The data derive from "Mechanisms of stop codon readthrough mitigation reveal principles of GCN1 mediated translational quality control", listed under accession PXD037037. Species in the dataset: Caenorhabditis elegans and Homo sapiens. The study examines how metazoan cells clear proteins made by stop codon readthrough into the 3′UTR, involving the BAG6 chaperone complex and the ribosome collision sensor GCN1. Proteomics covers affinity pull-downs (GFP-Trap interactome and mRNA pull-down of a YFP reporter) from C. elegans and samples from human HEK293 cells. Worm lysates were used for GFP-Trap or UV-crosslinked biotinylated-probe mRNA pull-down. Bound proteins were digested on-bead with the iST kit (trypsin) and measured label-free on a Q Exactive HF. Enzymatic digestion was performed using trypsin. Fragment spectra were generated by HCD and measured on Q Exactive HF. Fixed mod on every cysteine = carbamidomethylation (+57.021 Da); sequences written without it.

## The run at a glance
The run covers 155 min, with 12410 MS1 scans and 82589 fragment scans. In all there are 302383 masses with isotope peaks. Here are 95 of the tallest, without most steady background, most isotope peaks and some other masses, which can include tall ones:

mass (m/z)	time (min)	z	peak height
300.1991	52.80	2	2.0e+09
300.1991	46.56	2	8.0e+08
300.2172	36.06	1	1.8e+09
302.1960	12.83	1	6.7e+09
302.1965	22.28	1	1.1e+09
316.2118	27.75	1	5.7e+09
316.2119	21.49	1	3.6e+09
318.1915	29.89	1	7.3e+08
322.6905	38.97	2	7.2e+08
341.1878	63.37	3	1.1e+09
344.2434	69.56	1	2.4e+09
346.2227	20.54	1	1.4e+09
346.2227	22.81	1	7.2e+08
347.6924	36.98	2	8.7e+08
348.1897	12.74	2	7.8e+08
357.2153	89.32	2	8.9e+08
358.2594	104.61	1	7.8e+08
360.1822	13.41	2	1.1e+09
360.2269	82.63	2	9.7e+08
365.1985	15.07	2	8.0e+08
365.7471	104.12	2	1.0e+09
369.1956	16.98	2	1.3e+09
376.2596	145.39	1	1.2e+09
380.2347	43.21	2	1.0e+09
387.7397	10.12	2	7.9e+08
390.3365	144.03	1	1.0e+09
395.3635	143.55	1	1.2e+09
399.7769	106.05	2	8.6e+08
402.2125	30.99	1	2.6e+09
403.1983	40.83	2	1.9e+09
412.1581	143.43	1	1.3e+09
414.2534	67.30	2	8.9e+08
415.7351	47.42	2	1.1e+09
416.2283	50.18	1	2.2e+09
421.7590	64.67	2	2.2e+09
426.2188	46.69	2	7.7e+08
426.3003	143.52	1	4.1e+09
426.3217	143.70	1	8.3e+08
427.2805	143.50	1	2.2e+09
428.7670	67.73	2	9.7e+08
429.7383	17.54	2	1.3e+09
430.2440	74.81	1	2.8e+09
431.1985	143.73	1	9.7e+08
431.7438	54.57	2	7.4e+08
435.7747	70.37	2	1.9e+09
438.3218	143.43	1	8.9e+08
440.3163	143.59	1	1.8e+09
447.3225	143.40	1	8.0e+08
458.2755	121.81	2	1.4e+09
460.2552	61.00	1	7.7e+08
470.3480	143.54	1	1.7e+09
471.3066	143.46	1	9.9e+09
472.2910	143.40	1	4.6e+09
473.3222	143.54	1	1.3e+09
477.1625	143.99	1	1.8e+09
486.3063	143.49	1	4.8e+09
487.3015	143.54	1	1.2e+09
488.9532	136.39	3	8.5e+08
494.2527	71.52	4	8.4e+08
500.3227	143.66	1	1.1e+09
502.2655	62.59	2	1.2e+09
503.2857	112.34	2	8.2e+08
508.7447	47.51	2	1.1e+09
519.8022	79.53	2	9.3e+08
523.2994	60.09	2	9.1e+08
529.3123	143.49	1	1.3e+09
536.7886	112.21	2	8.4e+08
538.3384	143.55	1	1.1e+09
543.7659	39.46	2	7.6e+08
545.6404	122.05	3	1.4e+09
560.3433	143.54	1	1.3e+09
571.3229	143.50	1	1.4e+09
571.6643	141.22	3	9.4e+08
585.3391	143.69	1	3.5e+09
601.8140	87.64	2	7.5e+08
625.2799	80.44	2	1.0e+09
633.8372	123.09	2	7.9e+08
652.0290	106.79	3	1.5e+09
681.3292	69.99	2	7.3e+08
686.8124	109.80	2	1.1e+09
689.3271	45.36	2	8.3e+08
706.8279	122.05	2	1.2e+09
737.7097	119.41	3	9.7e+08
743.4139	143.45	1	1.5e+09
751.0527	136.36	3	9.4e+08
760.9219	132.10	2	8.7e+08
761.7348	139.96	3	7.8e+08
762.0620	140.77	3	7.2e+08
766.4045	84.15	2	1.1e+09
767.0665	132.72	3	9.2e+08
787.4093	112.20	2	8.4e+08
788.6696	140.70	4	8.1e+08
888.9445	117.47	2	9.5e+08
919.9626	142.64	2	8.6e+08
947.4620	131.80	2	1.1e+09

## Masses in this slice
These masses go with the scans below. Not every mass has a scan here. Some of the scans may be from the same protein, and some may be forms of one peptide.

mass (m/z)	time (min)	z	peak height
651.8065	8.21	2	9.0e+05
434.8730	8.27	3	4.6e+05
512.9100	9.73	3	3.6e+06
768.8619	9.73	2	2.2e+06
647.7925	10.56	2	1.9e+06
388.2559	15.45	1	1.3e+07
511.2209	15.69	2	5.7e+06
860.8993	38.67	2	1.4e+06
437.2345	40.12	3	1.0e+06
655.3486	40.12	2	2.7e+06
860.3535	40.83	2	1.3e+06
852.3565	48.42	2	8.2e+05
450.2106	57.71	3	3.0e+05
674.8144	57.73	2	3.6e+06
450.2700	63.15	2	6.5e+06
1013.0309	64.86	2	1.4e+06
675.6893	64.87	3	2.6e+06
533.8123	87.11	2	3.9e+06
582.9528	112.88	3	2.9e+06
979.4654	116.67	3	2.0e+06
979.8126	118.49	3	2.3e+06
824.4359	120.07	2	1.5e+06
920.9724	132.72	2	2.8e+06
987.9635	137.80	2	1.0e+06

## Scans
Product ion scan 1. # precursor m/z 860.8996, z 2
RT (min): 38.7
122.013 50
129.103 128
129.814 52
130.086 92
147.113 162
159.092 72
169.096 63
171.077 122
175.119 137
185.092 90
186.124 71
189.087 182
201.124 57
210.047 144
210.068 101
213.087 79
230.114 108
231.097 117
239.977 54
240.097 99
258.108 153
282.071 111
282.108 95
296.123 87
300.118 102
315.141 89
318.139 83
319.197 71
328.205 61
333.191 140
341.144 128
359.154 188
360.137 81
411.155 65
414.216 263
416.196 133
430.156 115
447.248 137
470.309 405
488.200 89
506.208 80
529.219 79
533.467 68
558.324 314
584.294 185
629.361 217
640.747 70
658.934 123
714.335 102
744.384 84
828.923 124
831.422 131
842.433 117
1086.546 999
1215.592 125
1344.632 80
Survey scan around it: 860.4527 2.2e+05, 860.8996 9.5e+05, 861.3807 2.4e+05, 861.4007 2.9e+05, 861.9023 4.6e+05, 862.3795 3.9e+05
Ion assignments:
- y1-H2O, 129.103
- y1-NH3, 130.086
- y1, 147.113
- int AP, 169.096
- b2-H2O, 171.077
- int PS, 185.092
- b2, 189.087
- y2-NH3, 201.124
- int TE-H2O, 213.087
- int TE, 231.097
- b3-H2O, 258.108
- y3, 319.197
- b4-H2O, 359.154
- int TEE, 360.137
- b5-H2O, 488.200
- b5, 506.208
- y6, 558.324
- y7, 629.361
- y15-H2O^2, 714.335
- y8, 744.384
- y9, 831.422
- y12, 1086.546
- y13, 1215.592
- y14, 1344.632
Proposed peptides: {"TSSTEEPSASDAPAATAK": "99%"}
From: DIOX_N domain-containing protein (lin-40, O61907)

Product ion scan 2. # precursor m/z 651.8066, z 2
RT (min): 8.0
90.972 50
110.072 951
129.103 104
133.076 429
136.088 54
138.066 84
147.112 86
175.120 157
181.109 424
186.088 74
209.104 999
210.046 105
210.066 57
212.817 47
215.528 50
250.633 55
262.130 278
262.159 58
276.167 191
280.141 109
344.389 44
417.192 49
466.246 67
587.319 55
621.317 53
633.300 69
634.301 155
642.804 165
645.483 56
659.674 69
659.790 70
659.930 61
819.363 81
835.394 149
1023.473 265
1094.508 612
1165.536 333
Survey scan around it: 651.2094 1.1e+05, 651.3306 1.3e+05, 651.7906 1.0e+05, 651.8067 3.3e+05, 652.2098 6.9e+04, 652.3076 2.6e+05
Ion assignments:
- immonium H, 110.072
- y1, 175.120
- a2, 181.109
- int GQ, 186.088
- b2, 209.104
- b3-H2O, 262.130
- y2, 276.167
- b3, 280.141
- p-H2O^2, 642.804
- y8, 835.394
- y10, 1023.473
- y11, 1094.508
- y12, 1165.536
Proposed peptides: {"HAASTGQSASETR": "90%"}
From: Mitochondrial import inner membrane translocase subunit tim-16 (F45G2.8, O62250)

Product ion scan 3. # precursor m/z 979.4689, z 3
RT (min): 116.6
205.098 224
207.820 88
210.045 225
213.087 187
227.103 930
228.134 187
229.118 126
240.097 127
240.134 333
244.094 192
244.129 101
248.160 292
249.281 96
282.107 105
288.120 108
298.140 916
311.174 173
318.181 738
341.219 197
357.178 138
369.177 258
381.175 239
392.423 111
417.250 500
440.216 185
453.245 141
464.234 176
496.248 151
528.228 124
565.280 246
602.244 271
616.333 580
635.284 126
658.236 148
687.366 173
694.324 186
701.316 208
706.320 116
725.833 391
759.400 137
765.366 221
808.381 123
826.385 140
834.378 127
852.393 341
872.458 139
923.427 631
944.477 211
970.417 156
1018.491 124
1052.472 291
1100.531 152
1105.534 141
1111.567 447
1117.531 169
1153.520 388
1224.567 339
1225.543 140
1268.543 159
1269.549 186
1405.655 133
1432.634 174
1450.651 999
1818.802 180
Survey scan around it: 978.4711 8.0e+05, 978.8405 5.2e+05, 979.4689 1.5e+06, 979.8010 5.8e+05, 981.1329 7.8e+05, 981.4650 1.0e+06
Ion assignments:
- b2, 205.098
- int PE, 227.103
- int AAP, 240.134
- int N(+0.98)GA, 244.094
- y2, 248.160
- int ASE, 288.120
- int APE, 298.140
- b3, 318.181
- int EAAP, 369.177
- b4, 417.250
- y4, 464.234
- int PEATE, 528.228
- y5, 565.280
- y6, 694.324
- y14^2, 725.833
- b8, 759.400
- y7, 765.366
- y8-H2O, 834.378
- y8, 852.393
- y9, 923.427
- y10, 1052.472
- b12-NH3, 1100.531
- y11, 1153.520
- y12, 1224.567
- y14-H2O, 1432.634
- y14, 1450.651
- y18, 1818.802
Proposed peptides: {"GFIVVN(+0.98)GASEAAPEAAPEATEASAETSETK with an M+1 precursor": "90%"}
From: DIOX_N domain-containing protein (lin-40, O61907)

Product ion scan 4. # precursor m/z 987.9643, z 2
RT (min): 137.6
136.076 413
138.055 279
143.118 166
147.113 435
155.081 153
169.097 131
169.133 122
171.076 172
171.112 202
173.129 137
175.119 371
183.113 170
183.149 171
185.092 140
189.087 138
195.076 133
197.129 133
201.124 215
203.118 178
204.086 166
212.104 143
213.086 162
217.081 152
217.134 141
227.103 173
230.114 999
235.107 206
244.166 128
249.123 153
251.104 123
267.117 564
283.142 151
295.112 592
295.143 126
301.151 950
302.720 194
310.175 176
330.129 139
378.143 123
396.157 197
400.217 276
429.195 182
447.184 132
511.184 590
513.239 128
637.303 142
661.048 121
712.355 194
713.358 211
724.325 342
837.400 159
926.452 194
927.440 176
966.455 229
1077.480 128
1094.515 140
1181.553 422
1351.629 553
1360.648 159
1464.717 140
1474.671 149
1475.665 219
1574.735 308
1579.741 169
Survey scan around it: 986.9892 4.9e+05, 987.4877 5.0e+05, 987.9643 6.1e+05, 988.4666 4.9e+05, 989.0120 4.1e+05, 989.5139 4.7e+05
Ion assignments:
- y1, 147.113
- a2, 267.117
- b2, 295.112
- b3-H2O, 378.143
- b3, 396.157
- b4-CH4SO, 447.184
- b4, 511.184
- y5, 637.303
- y6, 724.325
- y7, 837.400
- y8, 966.455
- y9-NH3, 1077.480
- y9, 1094.515
- y10, 1181.553
- y12, 1351.629
- y13, 1464.717
- y14, 1579.741
Proposed peptides: {"M(+15.99)FTDIGLSQELSNNFDK": "99%"}
From: Cullin-2 (cul-2, Q17390)

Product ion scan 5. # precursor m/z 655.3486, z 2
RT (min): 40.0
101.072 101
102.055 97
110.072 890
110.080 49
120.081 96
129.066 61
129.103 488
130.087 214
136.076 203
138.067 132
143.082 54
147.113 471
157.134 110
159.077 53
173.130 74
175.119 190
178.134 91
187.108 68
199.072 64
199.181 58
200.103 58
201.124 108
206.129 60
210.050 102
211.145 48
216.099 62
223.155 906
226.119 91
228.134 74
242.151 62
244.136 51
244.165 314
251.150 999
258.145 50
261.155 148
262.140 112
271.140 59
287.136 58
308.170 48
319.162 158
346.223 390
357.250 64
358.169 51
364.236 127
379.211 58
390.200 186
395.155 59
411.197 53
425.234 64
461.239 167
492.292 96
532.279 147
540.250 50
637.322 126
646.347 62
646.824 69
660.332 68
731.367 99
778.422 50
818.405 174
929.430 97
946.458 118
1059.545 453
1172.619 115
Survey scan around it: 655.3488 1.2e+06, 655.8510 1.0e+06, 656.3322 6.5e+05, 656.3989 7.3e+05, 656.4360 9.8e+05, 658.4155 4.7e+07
Ion assignments:
- immonium Q, 101.072
- immonium H, 110.072
- int AG, 129.066
- y1-H2O, 129.103
- y1-NH3, 130.087
- int AA, 143.082
- y1, 147.113
- int SA, 159.077
- int AQ, 200.103
- int QS, 216.099
- a2, 223.155
- int LQ, 242.151
- b2, 251.150
- y2, 262.140
- int AQA, 271.140
- int QSA, 287.136
- y3, 319.162
- b3-H2O, 346.223
- b3, 364.236
- y4, 390.200
- b8^2, 425.234
- y5, 461.239
- b4, 492.292
- y6, 532.279
- p-H2O^2, 646.347
- y7, 660.332
- y8, 731.367
- b7, 778.422
- y9, 818.405
- y10-NH3, 929.430
- y10, 946.458
- y11, 1059.545
- y12, 1172.619
Proposed peptides: {"HLLQSAQAAAGDK": "99%"}
From: DIOX_N domain-containing protein (lin-40, O61907)

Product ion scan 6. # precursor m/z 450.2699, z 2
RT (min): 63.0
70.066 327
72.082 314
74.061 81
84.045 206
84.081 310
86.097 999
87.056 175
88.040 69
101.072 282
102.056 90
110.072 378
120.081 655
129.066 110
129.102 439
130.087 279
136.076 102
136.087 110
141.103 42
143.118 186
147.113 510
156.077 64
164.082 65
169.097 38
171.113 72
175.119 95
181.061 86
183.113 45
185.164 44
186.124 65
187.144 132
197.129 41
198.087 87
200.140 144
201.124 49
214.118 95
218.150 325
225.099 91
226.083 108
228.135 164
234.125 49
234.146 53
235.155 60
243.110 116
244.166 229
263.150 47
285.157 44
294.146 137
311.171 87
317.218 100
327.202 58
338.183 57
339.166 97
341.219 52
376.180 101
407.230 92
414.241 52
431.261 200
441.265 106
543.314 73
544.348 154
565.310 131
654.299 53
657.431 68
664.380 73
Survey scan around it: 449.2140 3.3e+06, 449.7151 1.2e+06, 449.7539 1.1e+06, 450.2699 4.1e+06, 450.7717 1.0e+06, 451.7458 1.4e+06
Ion assignments:
- immonium V, 72.082
- immonium Q-NH3, 84.045
- immonium K-NH3, 84.081
- immonium L/I, 86.097
- immonium N, 87.056
- a1, 101.072
- y1-H2O, 129.102
- y1-NH3, 130.087
- int VA-CO, 143.118
- y1, 147.113
- int VA, 171.113
- int NV-CO, 186.124
- y2-H2O, 200.140
- y2-NH3, 201.124
- int NV, 214.118
- y2, 218.150
- b2-H2O, 225.099
- b2-NH3, 226.083
- int NL, 228.135
- b2, 243.110
- int NVA, 285.157
- y3, 317.218
- int LNV, 327.202
- b3-H2O, 338.183
- b3-NH3, 339.166
- int NLL, 341.219
- y4-NH3, 414.241
- y4, 431.261
- p-H2O^2, 441.265
- y5, 544.348
- b5-H2O, 565.310
- y6, 657.431
- b6-H2O, 664.380
Proposed peptides: {"QNLLNVAK": "99%"}
From: DIOX_N domain-containing protein (lin-40, O61907)

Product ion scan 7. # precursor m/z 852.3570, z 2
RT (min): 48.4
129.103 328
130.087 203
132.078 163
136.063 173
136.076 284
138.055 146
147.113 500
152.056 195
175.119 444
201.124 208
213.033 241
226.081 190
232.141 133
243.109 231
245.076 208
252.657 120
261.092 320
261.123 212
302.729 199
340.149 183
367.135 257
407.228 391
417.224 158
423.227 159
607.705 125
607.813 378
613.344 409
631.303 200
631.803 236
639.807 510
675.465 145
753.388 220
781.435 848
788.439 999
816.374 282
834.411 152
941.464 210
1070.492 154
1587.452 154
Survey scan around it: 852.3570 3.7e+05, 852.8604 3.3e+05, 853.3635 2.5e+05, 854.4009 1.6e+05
Ion assignments:
- y1, 175.119
- y2, 232.141
- int GQG, 243.109
- b2, 261.092
- y4, 417.224
- y6, 613.344
- y8, 781.435
- y9, 941.464
Proposed peptides: {"MEEDEECPAPVGQGR": "99%"}
From: DIOX_N domain-containing protein (lin-40, O61907)

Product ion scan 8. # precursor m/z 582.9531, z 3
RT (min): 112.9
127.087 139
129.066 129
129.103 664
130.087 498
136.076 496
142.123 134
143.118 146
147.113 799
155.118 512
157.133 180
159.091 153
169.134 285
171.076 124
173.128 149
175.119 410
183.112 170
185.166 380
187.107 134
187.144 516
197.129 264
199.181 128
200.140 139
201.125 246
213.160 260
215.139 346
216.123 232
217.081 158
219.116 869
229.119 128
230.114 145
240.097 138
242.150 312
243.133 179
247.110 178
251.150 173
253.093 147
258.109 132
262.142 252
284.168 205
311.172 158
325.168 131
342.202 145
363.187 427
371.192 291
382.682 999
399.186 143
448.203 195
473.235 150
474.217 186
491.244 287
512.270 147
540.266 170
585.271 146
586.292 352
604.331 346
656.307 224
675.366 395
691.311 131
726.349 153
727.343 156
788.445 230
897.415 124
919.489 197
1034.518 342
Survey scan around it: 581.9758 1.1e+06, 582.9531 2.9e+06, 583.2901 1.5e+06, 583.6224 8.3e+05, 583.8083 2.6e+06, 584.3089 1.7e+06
Ion assignments:
- y1-H2O, 129.103
- y1-NH3, 130.087
- y1, 147.113
- b2-CH4SO, 183.112
- a2, 219.116
- b2, 247.110
- y2, 262.142
- y3, 363.187
- b4-CH4SO, 399.186
- y4-H2O, 473.235
- y4-NH3, 474.217
- y4, 491.244
- b5-CH4SO, 512.270
- y10^2, 586.292
- y5, 604.331
- y6, 675.366
- y7, 788.445
- y8, 919.489
- y9, 1034.518
Proposed peptides: {"M(+15.99)VTDLHDMLALQTDK": "99%"}
From: SH3 domain-containing protein (abi-1, Q10929)

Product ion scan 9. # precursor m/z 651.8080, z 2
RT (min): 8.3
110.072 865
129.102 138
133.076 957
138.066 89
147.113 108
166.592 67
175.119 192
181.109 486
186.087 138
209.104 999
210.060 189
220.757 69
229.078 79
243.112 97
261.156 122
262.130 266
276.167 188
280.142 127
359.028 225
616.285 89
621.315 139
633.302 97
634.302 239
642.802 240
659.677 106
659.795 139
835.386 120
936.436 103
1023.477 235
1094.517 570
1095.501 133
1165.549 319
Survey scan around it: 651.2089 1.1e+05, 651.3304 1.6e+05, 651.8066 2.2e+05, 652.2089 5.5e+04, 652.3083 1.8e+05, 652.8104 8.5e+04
Same precursor as scan 2 and at about the same time. The peaks in common include that scan's b2, b3, y1, y2, y8, y10, y11 and y12.
Ion assignments:
- immonium H, 110.072
- y1, 175.119
- a2, 181.109
- int GQ, 186.087
- b2, 209.104
- b3-H2O, 262.130
- y2, 276.167
- b3, 280.142
- p-H2O^2, 642.802
- y8, 835.386
- y9, 936.436
- y10, 1023.477
- y11, 1094.517
- y12, 1165.549
Proposed peptides: {"HAASTGQSASETR": "98%"}
From: Mitochondrial import inner membrane translocase subunit tim-16 (F45G2.8, O62250)

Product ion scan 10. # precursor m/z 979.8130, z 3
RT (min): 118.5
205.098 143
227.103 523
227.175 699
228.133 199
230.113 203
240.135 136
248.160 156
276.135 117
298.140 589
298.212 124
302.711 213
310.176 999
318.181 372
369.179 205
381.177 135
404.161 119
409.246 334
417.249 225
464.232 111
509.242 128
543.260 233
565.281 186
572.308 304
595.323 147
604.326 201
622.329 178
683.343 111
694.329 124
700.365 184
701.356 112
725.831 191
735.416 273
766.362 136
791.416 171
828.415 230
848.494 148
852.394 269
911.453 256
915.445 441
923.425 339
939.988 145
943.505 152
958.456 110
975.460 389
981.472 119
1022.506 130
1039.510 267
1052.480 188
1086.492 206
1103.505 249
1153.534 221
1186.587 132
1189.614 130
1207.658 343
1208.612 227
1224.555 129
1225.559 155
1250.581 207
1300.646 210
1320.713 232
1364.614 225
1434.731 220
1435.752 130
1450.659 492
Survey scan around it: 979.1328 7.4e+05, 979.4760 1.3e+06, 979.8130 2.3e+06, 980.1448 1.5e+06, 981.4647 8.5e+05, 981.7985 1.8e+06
Ion assignments:
- b2, 205.098
- int ASA, 230.113
- int AAP, 240.135
- y2, 248.160
- int APE, 298.140
- b3, 318.181
- int EAAP, 369.179
- b4, 417.249
- y4, 464.232
- y5, 565.281
- y6, 694.329
- y14^2, 725.831
- b9-H2O, 828.415
- y8, 852.394
- y9, 923.425
- b10-NH3, 958.456
- b10, 975.460
- y10, 1052.480
- y11, 1153.534
- y12, 1224.555
- y12 13C, 1225.559
- y14, 1450.659
Proposed peptides: {"GFIVVN(+0.98)GASEAAPEAAPEATEASAETSETK with an M+2 precursor": "55%", "GFIVVNGASEAAPEAAPEATEASAETSETK with an M+3 precursor": "35%"}
Either deamidation, or the instrument picked a heavier isotope.
From: DIOX_N domain-containing protein (lin-40, O61907)

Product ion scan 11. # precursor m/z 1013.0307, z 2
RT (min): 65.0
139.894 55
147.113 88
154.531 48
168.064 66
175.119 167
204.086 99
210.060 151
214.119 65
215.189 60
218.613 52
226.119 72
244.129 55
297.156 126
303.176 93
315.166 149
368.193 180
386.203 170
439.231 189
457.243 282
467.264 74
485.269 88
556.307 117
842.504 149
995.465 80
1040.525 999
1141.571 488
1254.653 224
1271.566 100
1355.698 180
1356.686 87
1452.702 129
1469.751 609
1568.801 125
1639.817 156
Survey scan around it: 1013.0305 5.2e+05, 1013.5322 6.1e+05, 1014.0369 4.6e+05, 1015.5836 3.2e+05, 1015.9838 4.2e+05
Ion assignments:
- y1, 175.119
- b3, 214.119
- int PQ, 226.119
- int AAT, 244.129
- b4-H2O, 297.156
- y2, 303.176
- b4, 315.166
- b5-H2O, 368.193
- b5, 386.203
- b6-H2O, 439.231
- b6, 457.243
- b7, 556.307
- y8, 1040.525
- y9, 1141.571
- y10, 1254.653
- y11, 1355.698
- y12-NH3, 1452.702
- y12, 1469.751
- y13, 1568.801
Proposed peptides: {"AAATAAVNTLTPQQQQQQR": "99%"}
From: DIOX_N domain-containing protein (lin-40, O61907)

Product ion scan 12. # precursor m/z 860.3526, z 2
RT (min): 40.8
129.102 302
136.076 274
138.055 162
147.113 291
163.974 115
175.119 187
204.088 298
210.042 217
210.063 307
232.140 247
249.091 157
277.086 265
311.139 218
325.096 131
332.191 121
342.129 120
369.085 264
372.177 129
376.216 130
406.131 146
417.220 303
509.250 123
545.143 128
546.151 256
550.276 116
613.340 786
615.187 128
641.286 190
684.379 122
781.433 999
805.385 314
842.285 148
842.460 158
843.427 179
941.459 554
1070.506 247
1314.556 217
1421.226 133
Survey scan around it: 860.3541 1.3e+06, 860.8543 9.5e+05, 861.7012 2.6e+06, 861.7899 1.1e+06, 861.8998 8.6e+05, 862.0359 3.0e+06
Against scan 7, the neutral mass is about 15.99 Da heavier. Shared peaks include scan 7's y1, y2, y4, y6, y8 and y9. Moved by the same mass: that scan's b2 to 277.086.
Ion assignments:
- y1, 175.119
- y2, 232.140
- a2, 249.091
- b2, 277.086
- b3-CH4SO, 342.129
- b3, 406.131
- y4, 417.220
- y6, 613.340
- y7, 684.379
- y8, 781.433
- y9, 941.459
- y10, 1070.506
Proposed peptides: {"M(+15.99)EEDEECPAPVGQGR": "99%"}
From: DIOX_N domain-containing protein (lin-40, O61907)

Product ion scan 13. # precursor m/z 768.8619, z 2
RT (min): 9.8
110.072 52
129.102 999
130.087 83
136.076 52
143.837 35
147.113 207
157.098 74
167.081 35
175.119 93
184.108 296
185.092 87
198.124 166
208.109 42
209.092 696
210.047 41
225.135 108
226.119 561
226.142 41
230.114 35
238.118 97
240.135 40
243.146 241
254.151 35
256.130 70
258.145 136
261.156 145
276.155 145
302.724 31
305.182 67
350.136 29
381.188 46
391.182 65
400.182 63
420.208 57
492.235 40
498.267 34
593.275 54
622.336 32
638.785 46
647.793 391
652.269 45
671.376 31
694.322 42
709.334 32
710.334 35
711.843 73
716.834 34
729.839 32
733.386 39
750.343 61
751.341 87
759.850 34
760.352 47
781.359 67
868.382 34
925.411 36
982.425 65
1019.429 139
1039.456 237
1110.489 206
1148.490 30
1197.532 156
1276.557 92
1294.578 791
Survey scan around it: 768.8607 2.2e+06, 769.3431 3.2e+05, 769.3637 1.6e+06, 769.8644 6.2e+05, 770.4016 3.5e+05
Ion assignments:
- y1-H2O, 129.102
- y1-NH3, 130.087
- y1, 147.113
- int PS-CO, 157.098
- int PS-H2O, 167.081
- int PS, 185.092
- b2-H2O, 225.135
- b2-NH3, 226.119
- int PSA-H2O, 238.118
- b2, 243.146
- int PSA, 256.130
- y2-H2O, 258.145
- y2, 276.155
- y3, 391.182
- y4, 492.235
- b5, 498.267
- y5, 593.275
- y14-H2O^2, 638.785
- y14^2, 647.793
- y6, 694.322
- y15^2, 711.843
- p-H2O^2, 759.850
- p-NH3^2, 760.352
- y7, 781.359
- y8, 868.382
- y9, 925.411
- y10, 982.425
- y11, 1039.456
- y12, 1110.489
- y13, 1197.532
- y14-H2O, 1276.557
- y14, 1294.578
Proposed peptides: {"NKPSAGGGSSTTTDEK": "99%"}
From: DIOX_N domain-containing protein (lin-40, O61907)

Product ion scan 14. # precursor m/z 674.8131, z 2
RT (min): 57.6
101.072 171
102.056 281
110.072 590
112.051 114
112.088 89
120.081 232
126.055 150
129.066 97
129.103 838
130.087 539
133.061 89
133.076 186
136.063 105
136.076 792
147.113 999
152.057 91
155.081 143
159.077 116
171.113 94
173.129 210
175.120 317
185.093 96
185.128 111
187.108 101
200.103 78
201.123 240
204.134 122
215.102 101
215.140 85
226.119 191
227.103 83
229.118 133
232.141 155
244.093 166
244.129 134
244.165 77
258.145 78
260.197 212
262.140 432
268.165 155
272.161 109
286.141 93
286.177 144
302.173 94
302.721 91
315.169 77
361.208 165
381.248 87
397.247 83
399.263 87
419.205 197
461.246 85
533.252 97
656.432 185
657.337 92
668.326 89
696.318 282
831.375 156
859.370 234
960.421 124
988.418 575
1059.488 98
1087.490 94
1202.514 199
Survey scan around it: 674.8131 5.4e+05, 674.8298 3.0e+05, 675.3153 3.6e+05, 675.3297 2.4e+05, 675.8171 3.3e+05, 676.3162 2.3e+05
Ion assignments:
- immonium E, 102.056
- immonium R-NH3, 112.088
- immonium F, 120.081
- y1-H2O, 129.103
- y1-NH3, 130.087
- immonium Y, 136.076
- y1, 147.113
- y2-H2O, 244.129
- y2, 262.140
- y3, 361.208
- b3, 419.205
- b4, 533.252
- b5, 696.318
- a6, 831.375
- b6, 859.370
- a7, 960.421
- b7, 988.418
- a8, 1059.488
- b8, 1087.490
- b9, 1202.514
Proposed peptides: {"RFDNYYEVDK": "99%"}
From: DIOX_N domain-containing protein (lin-40, O61907)

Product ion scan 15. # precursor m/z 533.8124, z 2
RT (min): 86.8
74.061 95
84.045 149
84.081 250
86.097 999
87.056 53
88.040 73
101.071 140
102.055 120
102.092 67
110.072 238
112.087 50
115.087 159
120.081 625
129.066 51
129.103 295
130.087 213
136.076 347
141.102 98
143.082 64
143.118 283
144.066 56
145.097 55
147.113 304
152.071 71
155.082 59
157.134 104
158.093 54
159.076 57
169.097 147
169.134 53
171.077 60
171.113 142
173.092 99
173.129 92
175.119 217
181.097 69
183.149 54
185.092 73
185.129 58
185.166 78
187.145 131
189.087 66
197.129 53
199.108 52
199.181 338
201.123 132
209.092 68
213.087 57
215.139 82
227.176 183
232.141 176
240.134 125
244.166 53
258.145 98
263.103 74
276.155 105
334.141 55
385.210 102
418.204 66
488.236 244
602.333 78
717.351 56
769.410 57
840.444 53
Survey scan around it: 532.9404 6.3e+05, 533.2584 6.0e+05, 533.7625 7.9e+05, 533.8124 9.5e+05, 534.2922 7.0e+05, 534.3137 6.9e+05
Ion assignments:
- immonium E-H2O, 84.045
- immonium K-NH3, 84.081
- immonium L/I, 86.097
- immonium D, 88.040
- immonium E, 102.055
- y1-H2O, 129.103
- y1-NH3, 130.087
- y1, 147.113
- a2, 199.181
- b2, 227.176
- int APA, 240.134
- y2-H2O, 258.145
- y2, 276.155
- y7^2, 385.210
- y4, 488.236
- y7, 769.410
- y8, 840.444
Proposed peptides: {"IIAPAIPDEK": "99%"}
From: SH3 domain-containing protein (abi-1, Q10929)

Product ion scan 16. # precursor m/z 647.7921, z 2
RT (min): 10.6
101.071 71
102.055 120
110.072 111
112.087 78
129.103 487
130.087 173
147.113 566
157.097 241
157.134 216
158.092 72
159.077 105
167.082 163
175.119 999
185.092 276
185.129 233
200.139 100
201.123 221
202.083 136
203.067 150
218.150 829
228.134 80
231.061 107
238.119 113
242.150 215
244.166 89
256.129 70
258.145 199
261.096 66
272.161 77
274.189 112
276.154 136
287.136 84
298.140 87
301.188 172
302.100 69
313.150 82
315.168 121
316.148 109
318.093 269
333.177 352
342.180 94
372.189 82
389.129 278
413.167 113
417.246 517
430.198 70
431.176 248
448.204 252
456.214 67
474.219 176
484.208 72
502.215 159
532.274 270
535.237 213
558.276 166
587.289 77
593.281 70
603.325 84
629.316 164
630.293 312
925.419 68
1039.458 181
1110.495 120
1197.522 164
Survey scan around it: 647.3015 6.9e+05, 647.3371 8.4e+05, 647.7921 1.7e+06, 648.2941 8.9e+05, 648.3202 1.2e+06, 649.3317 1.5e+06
Against scan 13, the neutral mass is about 242.14 Da lighter. The peaks in common include that scan's y1, y2, y5, y9, y11, y12 and y13. Shifted by that mass: that scan's b5 to 256.129 (b3 here).
Ion assignments:
- immonium E, 102.055
- y1-H2O, 129.103
- y1-NH3, 130.087
- y1, 147.113
- a2, 157.097
- b2-H2O, 167.082
- b2, 185.092
- int GGS, 202.083
- a3, 228.134
- b3-H2O, 238.119
- b3, 256.129
- y2-H2O, 258.145
- y2, 276.154
- b4, 313.150
- y4-H2O, 474.219
- y5, 593.281
- y9, 925.419
- y11, 1039.458
- y12, 1110.495
- y13, 1197.522
Proposed peptides: {"PSAGGGSSTTTDEK": "99%"}
From: DIOX_N domain-containing protein (lin-40, O61907)

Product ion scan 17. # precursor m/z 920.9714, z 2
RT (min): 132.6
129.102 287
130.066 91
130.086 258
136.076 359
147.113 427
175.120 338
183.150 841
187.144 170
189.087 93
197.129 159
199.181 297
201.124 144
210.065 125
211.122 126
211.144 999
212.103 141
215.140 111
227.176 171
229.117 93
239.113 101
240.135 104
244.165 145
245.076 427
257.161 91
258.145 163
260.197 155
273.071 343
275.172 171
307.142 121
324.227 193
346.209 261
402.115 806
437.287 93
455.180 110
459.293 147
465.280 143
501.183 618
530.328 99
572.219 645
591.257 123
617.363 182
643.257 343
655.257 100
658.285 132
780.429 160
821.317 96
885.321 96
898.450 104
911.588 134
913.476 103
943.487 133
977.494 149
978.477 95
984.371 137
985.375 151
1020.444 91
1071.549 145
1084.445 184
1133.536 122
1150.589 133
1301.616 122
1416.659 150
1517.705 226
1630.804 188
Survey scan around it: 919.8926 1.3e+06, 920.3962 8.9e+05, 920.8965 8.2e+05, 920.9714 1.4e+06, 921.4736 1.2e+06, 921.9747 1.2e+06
Ion assignments:
- y1-H2O, 129.102
- y1-NH3, 130.086
- immonium Y, 136.076
- y1, 147.113
- a2, 183.150
- b2, 211.144
- y2-H2O, 257.161
- y2-NH3, 258.145
- y2, 275.172
- b3, 324.227
- y3, 346.209
- y4, 459.293
- y5, 530.328
- y6, 617.363
- y7, 780.429
- b8, 898.450
- y8, 943.487
- y9, 1071.549
- y11, 1301.616
- y12, 1416.659
- y13, 1517.705
- y14, 1630.804
Proposed peptides: {"PLLTDTEQYYSALAQK": "99%"}
From: Cullin-2 (cul-2, Q17390)

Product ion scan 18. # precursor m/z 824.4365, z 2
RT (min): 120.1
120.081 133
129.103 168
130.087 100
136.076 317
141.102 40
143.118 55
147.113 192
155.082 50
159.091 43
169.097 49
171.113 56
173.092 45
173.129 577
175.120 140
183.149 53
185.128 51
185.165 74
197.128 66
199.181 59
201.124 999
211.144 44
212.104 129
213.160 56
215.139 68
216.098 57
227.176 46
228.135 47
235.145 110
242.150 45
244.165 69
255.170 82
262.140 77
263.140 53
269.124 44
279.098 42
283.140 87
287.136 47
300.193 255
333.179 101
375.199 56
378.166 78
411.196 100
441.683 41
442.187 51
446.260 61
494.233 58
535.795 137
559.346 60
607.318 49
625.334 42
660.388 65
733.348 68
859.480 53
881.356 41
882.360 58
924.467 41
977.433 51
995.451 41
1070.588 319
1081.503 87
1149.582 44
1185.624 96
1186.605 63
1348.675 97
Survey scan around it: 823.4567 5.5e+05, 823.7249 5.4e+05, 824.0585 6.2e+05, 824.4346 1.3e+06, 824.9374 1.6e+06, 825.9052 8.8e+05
Ion assignments:
- y1-H2O, 129.103
- y1-NH3, 130.087
- immonium Y, 136.076
- y1, 147.113
- a2, 173.129
- int LA, 185.128
- int LV-CO, 185.165
- int TL-H2O, 197.128
- int LL-CO, 199.181
- b2, 201.124
- int PN, 212.104
- int LV, 213.160
- int TL, 215.139
- int LL, 227.176
- int VY-CO, 235.145
- y2, 262.140
- int VY, 263.140
- int YD, 279.098
- int PNA, 283.140
- b3, 300.193
- y3, 333.179
- int VYD, 378.166
- int PNAQ, 411.196
- y4, 446.260
- y10^2, 535.795
- y5, 559.346
- int PNAQTL, 625.334
- y6, 660.388
- y8, 859.480
- y10, 1070.588
- y11, 1185.624
- y12, 1348.675
Proposed peptides: {"SLVYDPNAQTLLADK": "99%"}
From: DIOX_N domain-containing protein (lin-40, O61907)

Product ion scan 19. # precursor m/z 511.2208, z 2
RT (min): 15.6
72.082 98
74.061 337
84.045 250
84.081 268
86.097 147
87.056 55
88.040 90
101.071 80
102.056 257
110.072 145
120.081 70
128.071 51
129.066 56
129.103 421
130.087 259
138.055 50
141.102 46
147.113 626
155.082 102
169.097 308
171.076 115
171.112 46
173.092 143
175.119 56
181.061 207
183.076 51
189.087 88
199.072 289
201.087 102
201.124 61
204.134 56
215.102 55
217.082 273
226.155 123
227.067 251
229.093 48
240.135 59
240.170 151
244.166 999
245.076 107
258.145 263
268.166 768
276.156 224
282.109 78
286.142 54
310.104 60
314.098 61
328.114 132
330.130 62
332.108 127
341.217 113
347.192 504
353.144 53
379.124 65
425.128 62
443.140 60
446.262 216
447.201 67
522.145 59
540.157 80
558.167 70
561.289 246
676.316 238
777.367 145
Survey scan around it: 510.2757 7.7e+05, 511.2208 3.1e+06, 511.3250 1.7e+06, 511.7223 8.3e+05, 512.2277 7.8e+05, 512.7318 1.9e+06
Ion assignments:
- immonium V, 72.082
- immonium T, 74.061
- immonium E-H2O, 84.045
- immonium K-NH3, 84.081
- immonium D, 88.040
- a1, 102.056
- y1-H2O, 129.103
- y1-NH3, 130.087
- y1, 147.113
- a2, 217.082
- b2-H2O, 227.067
- b2, 245.076
- y2-H2O, 258.145
- y2, 276.156
- int DVA, 286.142
- int DTD-H2O, 314.098
- b3-H2O, 328.114
- int DDV, 330.130
- int DTD, 332.108
- y3, 347.192
- b4-H2O, 443.140
- y4, 446.262
- b5-H2O, 558.167
- y5, 561.289
- y6, 676.316
- y7, 777.367
Proposed peptides: {"EDTDDVAEK": "99%"}
From: DIOX_N domain-containing protein (lin-40, O61907)

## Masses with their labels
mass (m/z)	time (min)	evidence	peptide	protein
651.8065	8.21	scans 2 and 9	HAASTGQSASETR	F45G2.8
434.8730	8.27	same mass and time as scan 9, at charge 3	HAASTGQSASETR	F45G2.8
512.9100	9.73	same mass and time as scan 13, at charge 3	NKPSAGGGSSTTTDEK	lin-40
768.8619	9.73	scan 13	NKPSAGGGSSTTTDEK	lin-40
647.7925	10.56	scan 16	PSAGGGSSTTTDEK	lin-40
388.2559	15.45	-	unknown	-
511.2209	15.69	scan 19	EDTDDVAEK	lin-40
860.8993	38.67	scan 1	TSSTEEPSASDAPAATAK	lin-40
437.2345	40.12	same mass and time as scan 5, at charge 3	HLLQSAQAAAGDK	lin-40
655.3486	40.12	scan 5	HLLQSAQAAAGDK	lin-40
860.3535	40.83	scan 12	M(+15.99)EEDEECPAPVGQGR	lin-40
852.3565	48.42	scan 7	MEEDEECPAPVGQGR	lin-40
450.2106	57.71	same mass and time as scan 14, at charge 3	RFDNYYEVDK	lin-40
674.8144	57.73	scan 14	RFDNYYEVDK	lin-40
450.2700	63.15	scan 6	QNLLNVAK	lin-40
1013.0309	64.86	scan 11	AAATAAVNTLTPQQQQQQR	lin-40
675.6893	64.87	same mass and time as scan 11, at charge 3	AAATAAVNTLTPQQQQQQR	lin-40
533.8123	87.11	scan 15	IIAPAIPDEK	abi-1
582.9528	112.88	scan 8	M(+15.99)VTDLHDMLALQTDK	abi-1
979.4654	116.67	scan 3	GFIVVN(+0.98)GASEAAPEAAPEATEASAETSETK with an M+1 precursor	lin-40
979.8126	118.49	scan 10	GFIVVN(+0.98)GASEAAPEAAPEATEASAETSETK with an M+2 precursor (uncertain)	lin-40
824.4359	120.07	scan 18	SLVYDPNAQTLLADK	lin-40
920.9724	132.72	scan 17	PLLTDTEQYYSALAQK	cul-2
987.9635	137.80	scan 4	M(+15.99)FTDIGLSQELSNNFDK	cul-2

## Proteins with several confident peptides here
- Scans 1, 3, 5, 6, 7, 10, 11, 12, 13, 14, 16, 18 and 19: 11 peptides of DIOX_N domain-containing protein (lin-40, O61907). These scans cover residues 76-85, 95-124, 127-168, 264-278, 538-553, 660-678, 694-701 and 812-824 of its 1022 residues.
- Scans 4 and 17: 2 peptides of Cullin-2 (cul-2, Q17390). These scans cover residues 243-258 and 510-526 of its 791 residues.
- Scans 8 and 15: 2 peptides of SH3 domain-containing protein (abi-1, Q10929). These scans cover residues 70-84 and 126-135 of its 469 residues.